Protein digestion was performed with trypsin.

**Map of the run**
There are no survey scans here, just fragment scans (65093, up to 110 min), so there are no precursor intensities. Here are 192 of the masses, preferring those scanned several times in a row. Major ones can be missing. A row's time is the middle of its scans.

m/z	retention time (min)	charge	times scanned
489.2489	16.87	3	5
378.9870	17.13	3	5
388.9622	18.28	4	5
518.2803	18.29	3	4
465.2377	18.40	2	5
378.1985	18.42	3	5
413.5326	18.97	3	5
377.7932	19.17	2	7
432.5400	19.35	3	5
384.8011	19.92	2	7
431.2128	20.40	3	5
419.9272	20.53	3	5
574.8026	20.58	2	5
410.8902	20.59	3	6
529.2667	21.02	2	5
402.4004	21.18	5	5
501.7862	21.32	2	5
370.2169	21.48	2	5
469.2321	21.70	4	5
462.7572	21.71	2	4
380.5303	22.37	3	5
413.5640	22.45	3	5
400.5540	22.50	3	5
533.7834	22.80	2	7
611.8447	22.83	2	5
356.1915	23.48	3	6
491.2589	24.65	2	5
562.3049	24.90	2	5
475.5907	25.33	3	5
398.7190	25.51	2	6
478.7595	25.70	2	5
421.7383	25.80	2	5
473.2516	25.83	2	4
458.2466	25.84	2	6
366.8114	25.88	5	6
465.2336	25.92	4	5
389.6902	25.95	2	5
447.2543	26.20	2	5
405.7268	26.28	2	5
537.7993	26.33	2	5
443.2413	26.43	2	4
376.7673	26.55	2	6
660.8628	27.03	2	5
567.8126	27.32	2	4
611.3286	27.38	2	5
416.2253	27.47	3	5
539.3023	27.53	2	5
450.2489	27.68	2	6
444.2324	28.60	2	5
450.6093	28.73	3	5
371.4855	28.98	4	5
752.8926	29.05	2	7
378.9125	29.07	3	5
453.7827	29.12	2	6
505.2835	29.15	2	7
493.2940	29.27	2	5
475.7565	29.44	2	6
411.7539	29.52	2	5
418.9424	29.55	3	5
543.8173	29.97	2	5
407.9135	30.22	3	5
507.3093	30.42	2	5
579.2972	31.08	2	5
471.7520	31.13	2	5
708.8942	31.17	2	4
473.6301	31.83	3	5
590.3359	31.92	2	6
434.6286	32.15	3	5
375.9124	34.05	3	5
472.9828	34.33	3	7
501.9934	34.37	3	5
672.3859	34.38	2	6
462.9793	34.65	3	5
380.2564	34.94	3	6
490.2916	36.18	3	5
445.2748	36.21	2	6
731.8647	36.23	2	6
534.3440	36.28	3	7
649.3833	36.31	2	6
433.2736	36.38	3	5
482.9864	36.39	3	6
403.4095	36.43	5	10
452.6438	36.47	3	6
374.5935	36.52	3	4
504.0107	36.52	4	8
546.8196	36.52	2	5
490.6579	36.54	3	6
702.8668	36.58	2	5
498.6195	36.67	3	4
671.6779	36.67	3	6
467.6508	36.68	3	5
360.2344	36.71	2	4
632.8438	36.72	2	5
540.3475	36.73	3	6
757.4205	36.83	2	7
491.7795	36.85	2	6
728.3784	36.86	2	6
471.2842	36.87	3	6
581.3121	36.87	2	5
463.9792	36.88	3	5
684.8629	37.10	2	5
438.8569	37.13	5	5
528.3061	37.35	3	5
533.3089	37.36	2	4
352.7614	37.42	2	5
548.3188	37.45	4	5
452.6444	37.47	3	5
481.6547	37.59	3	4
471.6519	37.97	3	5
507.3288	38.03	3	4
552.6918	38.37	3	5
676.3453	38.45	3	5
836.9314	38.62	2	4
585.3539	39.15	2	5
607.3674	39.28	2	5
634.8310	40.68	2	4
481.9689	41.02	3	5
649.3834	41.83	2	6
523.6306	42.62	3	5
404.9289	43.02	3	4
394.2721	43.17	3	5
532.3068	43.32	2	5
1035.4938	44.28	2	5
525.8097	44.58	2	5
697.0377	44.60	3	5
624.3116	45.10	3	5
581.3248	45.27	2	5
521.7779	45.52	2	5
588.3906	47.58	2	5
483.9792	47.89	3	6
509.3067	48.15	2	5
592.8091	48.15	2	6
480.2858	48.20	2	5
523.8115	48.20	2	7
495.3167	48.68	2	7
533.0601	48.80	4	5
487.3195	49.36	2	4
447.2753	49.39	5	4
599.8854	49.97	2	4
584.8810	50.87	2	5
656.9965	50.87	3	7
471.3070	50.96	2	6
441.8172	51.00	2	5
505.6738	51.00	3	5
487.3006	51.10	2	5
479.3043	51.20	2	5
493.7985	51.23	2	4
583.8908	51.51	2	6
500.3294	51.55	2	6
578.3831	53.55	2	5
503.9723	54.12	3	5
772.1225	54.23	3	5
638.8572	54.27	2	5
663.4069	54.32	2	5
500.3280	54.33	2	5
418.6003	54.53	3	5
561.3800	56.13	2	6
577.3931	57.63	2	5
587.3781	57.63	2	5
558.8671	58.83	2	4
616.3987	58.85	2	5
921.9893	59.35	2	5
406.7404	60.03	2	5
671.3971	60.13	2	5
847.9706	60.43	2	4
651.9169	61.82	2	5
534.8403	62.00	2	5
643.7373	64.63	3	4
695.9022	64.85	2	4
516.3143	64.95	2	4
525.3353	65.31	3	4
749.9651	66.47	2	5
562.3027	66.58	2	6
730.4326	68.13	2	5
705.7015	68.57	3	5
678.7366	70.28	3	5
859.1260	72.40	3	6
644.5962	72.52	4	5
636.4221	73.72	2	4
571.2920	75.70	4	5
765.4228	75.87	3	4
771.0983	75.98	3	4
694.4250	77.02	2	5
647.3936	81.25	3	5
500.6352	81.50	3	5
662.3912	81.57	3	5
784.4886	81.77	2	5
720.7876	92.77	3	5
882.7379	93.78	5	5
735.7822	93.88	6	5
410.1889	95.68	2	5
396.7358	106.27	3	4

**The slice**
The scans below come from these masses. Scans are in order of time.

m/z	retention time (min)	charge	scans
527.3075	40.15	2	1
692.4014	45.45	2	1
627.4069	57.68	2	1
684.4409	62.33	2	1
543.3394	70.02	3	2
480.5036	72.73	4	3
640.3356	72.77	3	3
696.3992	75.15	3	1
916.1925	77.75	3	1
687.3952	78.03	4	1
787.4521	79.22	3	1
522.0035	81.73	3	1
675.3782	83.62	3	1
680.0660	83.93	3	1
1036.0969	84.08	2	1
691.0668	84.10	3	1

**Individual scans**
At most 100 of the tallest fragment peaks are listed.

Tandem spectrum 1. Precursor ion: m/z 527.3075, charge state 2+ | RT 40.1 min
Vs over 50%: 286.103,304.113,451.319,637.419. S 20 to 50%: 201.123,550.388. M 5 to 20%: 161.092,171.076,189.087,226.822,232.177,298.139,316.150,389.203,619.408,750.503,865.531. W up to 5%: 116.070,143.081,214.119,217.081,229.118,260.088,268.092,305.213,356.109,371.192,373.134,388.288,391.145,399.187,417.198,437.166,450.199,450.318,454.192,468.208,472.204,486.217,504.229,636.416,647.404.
Ion assignments: y1 451.319 | y2 550.388 | y3 637.419 | y4 750.503 | y5 865.531 | b2 189.087 | b3 304.113 | b4 417.198 | b5 504.229 | y3-H2O 619.408 | b2-H2O 171.076 | b3-H2O 286.103 | b4-H2O 399.187 | b5-H2O 486.217 | a2 161.092 | a4 389.203 | int(IS) 201.123 | int(TD) 217.081 | int(DI) 229.118 | int(DIS-H2O) 298.139 | int(DIS) 316.150 | tag ion 305.213
Assignment: STDISVK[+304.2071]
Certainty: firm

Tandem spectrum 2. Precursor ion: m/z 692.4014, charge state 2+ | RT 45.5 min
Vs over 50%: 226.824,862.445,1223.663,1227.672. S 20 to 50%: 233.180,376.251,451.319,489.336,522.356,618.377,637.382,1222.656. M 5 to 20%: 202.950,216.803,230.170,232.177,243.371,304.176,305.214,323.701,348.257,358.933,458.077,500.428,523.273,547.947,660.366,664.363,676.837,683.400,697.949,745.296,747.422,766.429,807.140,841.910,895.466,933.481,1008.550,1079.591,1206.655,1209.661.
Ion assignments: y1 451.319 | y2 522.356 | y3 637.382 | y4 766.429 | y5 895.466 | y6 1008.550 | b1 376.251 | b2 489.336 | b3 618.377 | b4 747.422 | b5 862.445 | b6 933.481 | a1 348.257 | prec-H2O 2+ 683.400 | tag ion 305.214
Assignment: [+304.2071]-AIEQ[+0.9840]DAK[+304.2071]
Certainty: firm

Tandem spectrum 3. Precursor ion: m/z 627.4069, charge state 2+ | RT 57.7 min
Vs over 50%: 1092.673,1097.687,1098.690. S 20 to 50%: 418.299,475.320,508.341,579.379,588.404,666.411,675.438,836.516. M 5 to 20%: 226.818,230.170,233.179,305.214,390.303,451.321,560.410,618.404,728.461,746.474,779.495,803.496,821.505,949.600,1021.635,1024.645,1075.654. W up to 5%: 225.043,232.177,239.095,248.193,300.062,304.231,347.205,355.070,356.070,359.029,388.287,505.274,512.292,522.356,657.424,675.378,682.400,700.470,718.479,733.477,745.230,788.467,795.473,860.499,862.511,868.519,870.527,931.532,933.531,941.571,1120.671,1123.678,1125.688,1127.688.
Ion assignments: y1 451.321 | y2 508.341 | y3 579.379 | y4 666.411 | y5 779.495 | y6 836.516 | b1 418.299 | b2 475.320 | b3 588.404 | b4 675.438 | b5 746.474 | b6 803.496 | b4-H2O 657.424 | b5-H2O 728.461 | a1 390.303 | a3 560.410 | a5 718.479 | prec-H2O 2+ 618.404 | tag ion 305.214
Assignment: [+304.2071]-LGLSAGK[+304.2071]
Certainty: good

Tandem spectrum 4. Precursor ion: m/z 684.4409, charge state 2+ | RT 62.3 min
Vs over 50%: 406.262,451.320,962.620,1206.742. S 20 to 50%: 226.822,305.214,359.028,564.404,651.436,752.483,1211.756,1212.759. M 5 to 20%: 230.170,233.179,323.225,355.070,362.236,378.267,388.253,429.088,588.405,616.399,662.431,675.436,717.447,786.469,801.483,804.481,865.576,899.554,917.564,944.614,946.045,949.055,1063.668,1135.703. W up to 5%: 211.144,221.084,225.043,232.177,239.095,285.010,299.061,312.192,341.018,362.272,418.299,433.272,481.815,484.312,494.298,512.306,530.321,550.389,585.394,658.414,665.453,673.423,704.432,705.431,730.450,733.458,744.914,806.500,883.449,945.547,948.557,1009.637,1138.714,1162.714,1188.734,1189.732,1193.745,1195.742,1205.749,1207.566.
Ion assignments: y1 451.320 | y2 564.404 | y3 651.436 | y4 752.483 | y5 865.576 | y6 962.620 | y6 2+ 481.815 | b1 406.262 | b3 616.399 | b4 717.447 | b5 804.481 | b6 917.564 | y6-H2O 944.614 | b5-H2O 786.469 | b6-H2O 899.554 | a1 378.267 | a3 588.405 | prec-H2O 2+ 675.436 | int(PL) 211.144 | int(PLT) 312.192 | int(PLTSL) 512.306 | tag ion 305.214
Assignment: [+304.2071]-TPLTSLK[+304.2071]
Certainty: tentative
Other candidates: [+304.2071]-TPLTSIK[+304.2071], tentative

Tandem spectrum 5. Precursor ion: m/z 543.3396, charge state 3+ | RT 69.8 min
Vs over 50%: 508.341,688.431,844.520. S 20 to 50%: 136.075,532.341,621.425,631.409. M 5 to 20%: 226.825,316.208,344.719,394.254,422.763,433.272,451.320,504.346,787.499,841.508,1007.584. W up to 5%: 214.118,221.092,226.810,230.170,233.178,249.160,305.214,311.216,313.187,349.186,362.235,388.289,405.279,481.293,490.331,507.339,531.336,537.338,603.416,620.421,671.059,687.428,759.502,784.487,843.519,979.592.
Ion assignments: y1 451.320 | y2 508.341 | y3 621.425 | y3 2+ 311.216 | y4 784.487 | y5 841.508 | b1 362.235 | b2 433.272 | b3 532.341 | b4 631.409 | b5 688.431 | b6 787.499 | b7 844.520 | b8 1007.584 | y2-H2O 490.331 | y3-H2O 603.416 | a2 405.279 | a3 504.346 | a6 759.502 | a8 979.592 | prec-H2O 3+ 537.338 | int(GVG) 214.118 | int(GY) 221.092 | int(VGVG) 313.187 | immonium Y 136.075 | tag ion 305.214
Assignment: [+304.2071]-GAVVGVGYLGK[+304.2071]
Certainty: firm

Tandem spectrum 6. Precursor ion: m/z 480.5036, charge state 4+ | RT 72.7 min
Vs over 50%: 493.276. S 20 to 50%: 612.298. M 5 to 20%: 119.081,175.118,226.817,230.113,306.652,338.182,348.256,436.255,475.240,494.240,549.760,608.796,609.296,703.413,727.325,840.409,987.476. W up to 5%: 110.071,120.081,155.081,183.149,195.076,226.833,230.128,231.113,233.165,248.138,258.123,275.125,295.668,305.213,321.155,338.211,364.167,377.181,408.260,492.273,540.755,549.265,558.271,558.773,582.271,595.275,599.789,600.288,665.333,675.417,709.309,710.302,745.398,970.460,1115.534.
Ion assignments: y1 175.118 | y2 338.182 | y3 475.240 | y4 612.298 | y4 2+ 306.652 | y5 727.325 | y5 2+ 364.167 | y6 840.409 | y7 987.476 | y7 2+ 494.240 | y8 1115.534 | y8 2+ 558.271 | y9 2+ 608.796 | y10 2+ 665.333 | b1 436.255 | b2 493.276 | b4 703.413 | y2-NH3 321.155 | y4-NH3 595.275 | y5-H2O 709.309 | y5-NH3 710.302 | y8-H2O 2+ 549.265 | y8-NH3 2+ 549.760 | y9-H2O 2+ 599.789 | a1 408.260 | a4 675.417 | int(GP) 155.081 | int(TQ) 230.113 | int(HH) 275.125 | int(TQF) 377.181 | immonium H 110.071 | immonium F 120.081 | tag ion 305.213 | y8 2+ iso1 558.773 | y9-H2O 2+ iso1 600.288 | y9 2+ iso1 609.296
Assignment: [+304.2071]-MGPITQFIDHHYR
Certainty: firm

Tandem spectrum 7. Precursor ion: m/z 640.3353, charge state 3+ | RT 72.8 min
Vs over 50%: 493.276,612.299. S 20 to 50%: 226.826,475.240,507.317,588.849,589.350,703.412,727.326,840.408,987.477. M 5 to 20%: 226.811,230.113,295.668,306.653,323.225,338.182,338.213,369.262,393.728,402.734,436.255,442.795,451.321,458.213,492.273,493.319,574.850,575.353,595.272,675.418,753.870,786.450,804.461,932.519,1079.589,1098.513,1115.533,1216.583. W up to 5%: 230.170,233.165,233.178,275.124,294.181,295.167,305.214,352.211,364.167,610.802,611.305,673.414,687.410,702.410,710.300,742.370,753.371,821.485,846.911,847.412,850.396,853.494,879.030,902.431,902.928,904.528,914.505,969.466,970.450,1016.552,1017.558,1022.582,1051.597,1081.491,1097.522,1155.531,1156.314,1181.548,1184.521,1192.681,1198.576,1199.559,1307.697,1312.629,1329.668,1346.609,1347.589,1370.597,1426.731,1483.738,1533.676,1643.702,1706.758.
The same neutral mass as scan 6, at another charge and at about the same time. The peaks in common include scan 6's y3, y4, y4 2+, y5, y5 2+, y6, y7 and y8.
Ion assignments: y2 338.182 | y3 475.240 | y4 612.299 | y4 2+ 306.653 | y5 727.326 | y5 2+ 364.167 | y6 840.408 | y7 987.477 | y8 1115.533 | y9 1216.583 | y10 1329.668 | y11 1426.731 | y12 1483.738 | y12 2+ 742.370 | b1 436.255 | b2 493.276 | b4 703.412 | b5 804.461 | b6 932.519 | b7 1079.589 | b8 1192.681 | b9 1307.697 | y3-NH3 458.213 | y4-NH3 595.272 | y5-NH3 710.300 | y7-H2O 969.466 | y7-NH3 970.450 | y8-H2O 1097.522 | y8-NH3 1098.513 | y9-H2O 1198.576 | y9-NH3 1199.559 | b5-H2O 786.450 | b6-H2O 914.505 | a4 675.418 | a6 904.528 | a7 1051.597 | int(TQ) 230.113 | int(HH) 275.124 | tag ion 305.214
Assignment: [+304.2071]-MGPITQFIDHHYR
Certainty: firm

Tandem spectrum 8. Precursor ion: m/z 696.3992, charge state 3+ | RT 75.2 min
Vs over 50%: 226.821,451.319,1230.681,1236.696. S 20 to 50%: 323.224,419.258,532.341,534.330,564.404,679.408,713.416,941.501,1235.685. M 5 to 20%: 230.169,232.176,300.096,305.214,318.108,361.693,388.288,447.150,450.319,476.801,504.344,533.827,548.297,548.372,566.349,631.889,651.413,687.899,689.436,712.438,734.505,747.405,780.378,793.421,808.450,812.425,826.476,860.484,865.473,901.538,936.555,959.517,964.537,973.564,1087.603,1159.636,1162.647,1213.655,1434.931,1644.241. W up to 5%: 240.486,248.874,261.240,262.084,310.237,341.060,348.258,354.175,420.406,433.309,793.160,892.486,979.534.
Ion assignments: y1 451.319 | y2 564.404 | y4 734.505 | b1 419.258 | b2 548.297 | b4 808.450 | b5 865.473 | b6 964.537 | y1-H2O 433.309 | tag ion 305.214
Assignment: [+304.2071]-NEFLGVQNM[+15.9949]GLIK[+304.2071]
Certainty: firm

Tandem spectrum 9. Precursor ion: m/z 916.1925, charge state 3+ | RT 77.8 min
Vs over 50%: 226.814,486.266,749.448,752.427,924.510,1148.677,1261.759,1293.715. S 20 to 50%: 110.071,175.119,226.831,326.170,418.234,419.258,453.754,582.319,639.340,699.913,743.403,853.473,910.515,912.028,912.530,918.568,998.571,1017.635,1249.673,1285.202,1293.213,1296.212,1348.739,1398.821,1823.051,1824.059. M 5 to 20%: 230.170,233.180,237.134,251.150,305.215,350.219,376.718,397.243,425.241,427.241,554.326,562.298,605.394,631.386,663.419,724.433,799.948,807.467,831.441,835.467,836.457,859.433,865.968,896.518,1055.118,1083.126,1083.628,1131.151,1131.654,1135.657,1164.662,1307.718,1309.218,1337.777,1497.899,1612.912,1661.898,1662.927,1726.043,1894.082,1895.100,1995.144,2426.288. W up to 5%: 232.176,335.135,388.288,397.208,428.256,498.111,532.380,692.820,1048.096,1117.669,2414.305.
Ion assignments: y1 175.119 | y4 486.266 | y5 918.568 | y6 1017.635 | y7 1148.677 | y8 1261.759 | y8 2+ 631.386 | y9 1398.821 | y9 2+ 699.913 | y10 1497.899 | y10 2+ 749.448 | y11 1612.912 | y13 1823.051 | y13 2+ 912.028 | y14 1894.082 | y15 1995.144 | y17 2+ 1083.126 | y18 2+ 1164.662 | b1 419.258 | b2 582.319 | b3 639.340 | b4 752.427 | b5 853.473 | b6 924.510 | b9 1249.673 | b10 1348.739 | b11 2+ 743.403 | b12 2+ 799.948 | b15 2+ 1131.151 | y7-NH3 1131.654 | b5-H2O 835.467 | a2 554.326 | a4 724.433 | a6 896.518 | prec-NH3 3+ 910.515 | int(VH) 237.134 | int(HL) 251.150 | int(PID) 326.170 | int(VHL) 350.219 | int(APID) 397.208 | int(PIDV) 425.241 | int(VK[+304.2071]) 532.380 | int(PIDVH) 562.298 | int(MVK[+304.2071]) 663.419 | immonium H 110.071 | tag ion 305.215 | y13 2+ iso1 912.530 | y17 2+ iso1 1083.628 | y13 iso1 1824.059 | y14 iso1 1895.100
Assignment: [+304.2071]-NYGITAPIDVHLMVK[+304.2071]PVDR
Certainty: firm

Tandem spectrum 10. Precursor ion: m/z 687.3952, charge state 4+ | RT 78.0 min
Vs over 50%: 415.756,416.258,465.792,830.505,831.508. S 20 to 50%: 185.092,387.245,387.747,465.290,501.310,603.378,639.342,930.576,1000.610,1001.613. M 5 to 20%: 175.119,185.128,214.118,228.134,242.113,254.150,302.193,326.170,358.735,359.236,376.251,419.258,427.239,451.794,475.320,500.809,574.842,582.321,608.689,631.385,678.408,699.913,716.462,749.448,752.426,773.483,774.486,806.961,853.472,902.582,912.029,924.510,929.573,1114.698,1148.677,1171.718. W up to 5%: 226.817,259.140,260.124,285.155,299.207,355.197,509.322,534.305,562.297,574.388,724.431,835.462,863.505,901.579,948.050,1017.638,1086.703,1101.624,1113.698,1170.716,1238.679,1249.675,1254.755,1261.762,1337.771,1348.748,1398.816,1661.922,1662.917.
The same neutral mass as scan 9, in a different charge state and at about the same time. The peaks in common include that scan's y6, y7, y8, y8 2+, y9, y9 2+, y10 2+ and y13 2+.
Ion assignments: y1 175.119 | y6 1017.638 | y6 2+ 509.322 | y7 1148.677 | y7 2+ 574.842 | y8 1261.762 | y8 2+ 631.385 | y9 1398.816 | y9 2+ 699.913 | y10 2+ 749.448 | y11 2+ 806.961 | y12 2+ 863.505 | y13 2+ 912.029 | b1 419.258 | b2 582.321 | b3 639.342 | b4 752.426 | b5 853.472 | b6 924.510 | b9 1249.675 | b10 1348.748 | y6-NH3 1000.610 | y6-NH3 2+ 500.809 | b5-H2O 835.462 | a4 724.431
Assignment: [+304.2071]-NYGITAPIDVHLMVK[+304.2071]PVDR
Certainty: firm

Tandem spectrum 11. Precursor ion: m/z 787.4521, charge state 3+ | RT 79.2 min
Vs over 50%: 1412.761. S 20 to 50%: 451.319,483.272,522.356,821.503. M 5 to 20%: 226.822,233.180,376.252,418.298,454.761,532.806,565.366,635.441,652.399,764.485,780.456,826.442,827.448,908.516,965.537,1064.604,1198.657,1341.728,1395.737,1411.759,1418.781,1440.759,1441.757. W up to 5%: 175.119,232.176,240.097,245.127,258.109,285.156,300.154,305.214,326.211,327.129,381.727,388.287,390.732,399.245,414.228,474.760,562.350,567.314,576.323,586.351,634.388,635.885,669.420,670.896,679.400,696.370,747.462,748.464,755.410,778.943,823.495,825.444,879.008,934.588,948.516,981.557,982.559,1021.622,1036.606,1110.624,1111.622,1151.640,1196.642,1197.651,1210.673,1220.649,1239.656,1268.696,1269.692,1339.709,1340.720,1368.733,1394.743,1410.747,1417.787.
Ion assignments: y1 451.319 | y2 522.356 | y3 635.441 | y4 764.485 | y5 821.503 | y6 934.588 | y7 1021.622 | b1 418.298 | b2 565.366 | b3 652.399 | b4 780.456 | b5 908.516 | b6 965.537 | b7 1064.604 | b8 1151.640 | b10 1339.709 | y4-NH3 747.462 | b3-H2O 634.388 | b6-NH3 948.516 | b9-H2O 1220.649 | a7 1036.606 | int(QGV) 285.156 | int(LGE) 300.154 | tag ion 305.214
Assignment: [+304.2071]-LFSQQGVSSTSLGEIAK[+304.2071]
Certainty: firm

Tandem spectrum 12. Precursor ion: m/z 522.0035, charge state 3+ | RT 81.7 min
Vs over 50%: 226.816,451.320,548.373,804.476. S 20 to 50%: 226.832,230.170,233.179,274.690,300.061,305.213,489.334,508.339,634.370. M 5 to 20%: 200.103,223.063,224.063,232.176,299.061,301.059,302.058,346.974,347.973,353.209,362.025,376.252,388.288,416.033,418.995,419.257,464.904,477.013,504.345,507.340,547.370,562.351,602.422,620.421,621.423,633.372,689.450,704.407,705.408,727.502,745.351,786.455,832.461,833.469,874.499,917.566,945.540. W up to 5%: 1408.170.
Ion assignments: y1 451.320 | y2 548.373 | y2 2+ 274.690 | b1 376.252 | b2 489.334 | b3 602.422 | b4 689.450 | b5 804.476 | b6 917.566 | b5-H2O 786.455 | tag ion 305.213
Assignment: [+304.2071]-AILSDIVPK[+304.2071]
Certainty: firm

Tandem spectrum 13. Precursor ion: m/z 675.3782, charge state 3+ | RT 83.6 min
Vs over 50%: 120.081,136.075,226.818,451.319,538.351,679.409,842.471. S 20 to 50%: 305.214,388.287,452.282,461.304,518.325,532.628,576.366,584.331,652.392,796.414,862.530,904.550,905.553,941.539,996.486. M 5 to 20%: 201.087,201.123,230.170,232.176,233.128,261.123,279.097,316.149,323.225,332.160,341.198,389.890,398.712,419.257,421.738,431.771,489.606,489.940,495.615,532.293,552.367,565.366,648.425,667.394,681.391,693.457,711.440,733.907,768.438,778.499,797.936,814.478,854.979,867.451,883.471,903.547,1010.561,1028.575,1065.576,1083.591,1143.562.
Ion assignments: y1 451.319 | y2 538.351 | y3 667.394 | y4 768.438 | y5 883.471 | y7 1083.591 | b1 452.282 | b2 565.366 | b3 679.409 | b4 842.471 | b5 941.539 | b6 1028.575 | y7-H2O 1065.576 | b6-H2O 1010.561 | a4 814.478 | int(SL) 201.123 | int(SLD) 316.149 | immonium F 120.081 | immonium Y 136.075 | tag ion 305.214
Assignment: [+304.2071]-FLNYVSLDTQ[+0.9840]SK[+304.2071]
Certainty: firm

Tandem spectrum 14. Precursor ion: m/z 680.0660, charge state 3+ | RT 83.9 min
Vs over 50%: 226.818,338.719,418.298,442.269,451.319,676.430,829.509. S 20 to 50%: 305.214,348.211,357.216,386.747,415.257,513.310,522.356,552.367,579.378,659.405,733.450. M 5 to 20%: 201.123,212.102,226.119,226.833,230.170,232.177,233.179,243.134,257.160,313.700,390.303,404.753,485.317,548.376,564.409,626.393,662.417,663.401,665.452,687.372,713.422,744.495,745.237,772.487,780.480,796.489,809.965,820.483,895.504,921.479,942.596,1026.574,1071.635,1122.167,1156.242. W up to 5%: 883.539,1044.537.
Ion assignments: y1 451.319 | y2 552.367 | y3 665.452 | y4 780.480 | y5 895.504 | b2 513.310 | b2 2+ 257.160 | b3 626.393 | b3 2+ 313.700 | b4 713.422 | b4 2+ 357.216 | b6 883.539 | b6 2+ 442.269 | b10 2+ 687.372 | b4-H2O 2+ 348.211 | b5-H2O 2+ 404.753 | a2 485.317 | tag ion 305.214
Assignment: [+304.2071]-AHLSIGLFDDLTK[+304.2071]
Certainty: firm

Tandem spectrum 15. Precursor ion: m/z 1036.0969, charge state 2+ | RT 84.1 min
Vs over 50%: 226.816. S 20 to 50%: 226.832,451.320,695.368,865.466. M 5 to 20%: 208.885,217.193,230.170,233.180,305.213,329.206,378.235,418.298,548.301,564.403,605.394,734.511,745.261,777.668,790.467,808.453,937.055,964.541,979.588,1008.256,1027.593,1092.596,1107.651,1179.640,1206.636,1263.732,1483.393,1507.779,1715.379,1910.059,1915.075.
Against scan 8, this peptide measures about 16.00 Da lighter. The peaks in common include that scan's b2, b4, b5, b6, y1, y2 and y4.
Ion assignments: y1 451.320 | y2 564.403 | y4 734.511 | y6 979.588 | y7 1107.651 | y9 1263.732 | b2 548.301 | b3 695.368 | b4 808.453 | b5 865.466 | b6 964.541 | b7 1092.596 | b8 1206.636 | b11 1507.779 | prec-NH3 2+ 1027.593 | tag ion 305.213
Assignment: [+304.2071]-NEFLGVQNMGLIK[+304.2071]
Certainty: firm

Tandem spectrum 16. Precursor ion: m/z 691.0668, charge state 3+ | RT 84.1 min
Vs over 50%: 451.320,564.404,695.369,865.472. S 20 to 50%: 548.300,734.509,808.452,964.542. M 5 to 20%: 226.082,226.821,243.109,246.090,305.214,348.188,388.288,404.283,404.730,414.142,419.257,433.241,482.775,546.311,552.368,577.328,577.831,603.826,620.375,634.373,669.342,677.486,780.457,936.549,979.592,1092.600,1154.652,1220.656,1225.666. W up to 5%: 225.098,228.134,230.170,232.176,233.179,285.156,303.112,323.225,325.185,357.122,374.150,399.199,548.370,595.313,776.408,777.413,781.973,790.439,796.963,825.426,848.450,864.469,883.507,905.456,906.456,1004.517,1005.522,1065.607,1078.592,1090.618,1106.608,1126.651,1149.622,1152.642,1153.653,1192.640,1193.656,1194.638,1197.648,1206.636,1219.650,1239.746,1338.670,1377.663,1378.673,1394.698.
The same neutral mass as scan 15, at another charge and at about the same time. Shared peaks include scan 15's b5, b6, b7, b8, y1, y2, y4 and y6.
Ion assignments: y1 451.320 | y2 564.404 | y3 677.486 | y4 734.509 | y6 979.592 | b1 419.257 | b2 548.300 | b3 695.369 | b4 808.452 | b5 865.472 | b6 964.542 | b7 1092.600 | b8 1206.636 | b10 1394.698 | y7-NH3 1090.618 | b4-H2O 790.439 | b5-NH3 848.450 | a4 780.457 | a6 936.549 | int(VQ) 228.134 | int(QN) 243.109 | int(NM) 246.090 | int(GVQ) 285.156 | int(NMG) 303.112 | int(QNM) 374.150 | int(GVQN) 399.199 | tag ion 305.214
Assignment: [+304.2071]-NEFLGVQNMGLIK[+304.2071]
Certainty: firm

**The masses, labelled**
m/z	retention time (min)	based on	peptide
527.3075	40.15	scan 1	STDISVK[+304.2071]
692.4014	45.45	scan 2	[+304.2071]-AIEQ[+0.9840]DAK[+304.2071]
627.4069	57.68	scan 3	[+304.2071]-LGLSAGK[+304.2071]
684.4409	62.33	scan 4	[+304.2071]-TPLTSLK[+304.2071] (I or L uncertain)
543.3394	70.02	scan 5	[+304.2071]-GAVVGVGYLGK[+304.2071]
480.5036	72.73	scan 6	[+304.2071]-MGPITQFIDHHYR
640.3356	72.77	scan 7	[+304.2071]-MGPITQFIDHHYR
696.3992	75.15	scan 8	[+304.2071]-NEFLGVQNM[+15.9949]GLIK[+304.2071]
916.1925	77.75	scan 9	[+304.2071]-NYGITAPIDVHLMVK[+304.2071]PVDR
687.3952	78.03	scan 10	[+304.2071]-NYGITAPIDVHLMVK[+304.2071]PVDR
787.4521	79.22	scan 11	[+304.2071]-LFSQQGVSSTSLGEIAK[+304.2071]
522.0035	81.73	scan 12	[+304.2071]-AILSDIVPK[+304.2071]
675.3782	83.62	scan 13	[+304.2071]-FLNYVSLDTQ[+0.9840]SK[+304.2071]
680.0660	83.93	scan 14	[+304.2071]-AHLSIGLFDDLTK[+304.2071]
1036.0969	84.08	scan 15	[+304.2071]-NEFLGVQNMGLIK[+304.2071]
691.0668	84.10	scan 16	[+304.2071]-NEFLGVQNMGLIK[+304.2071]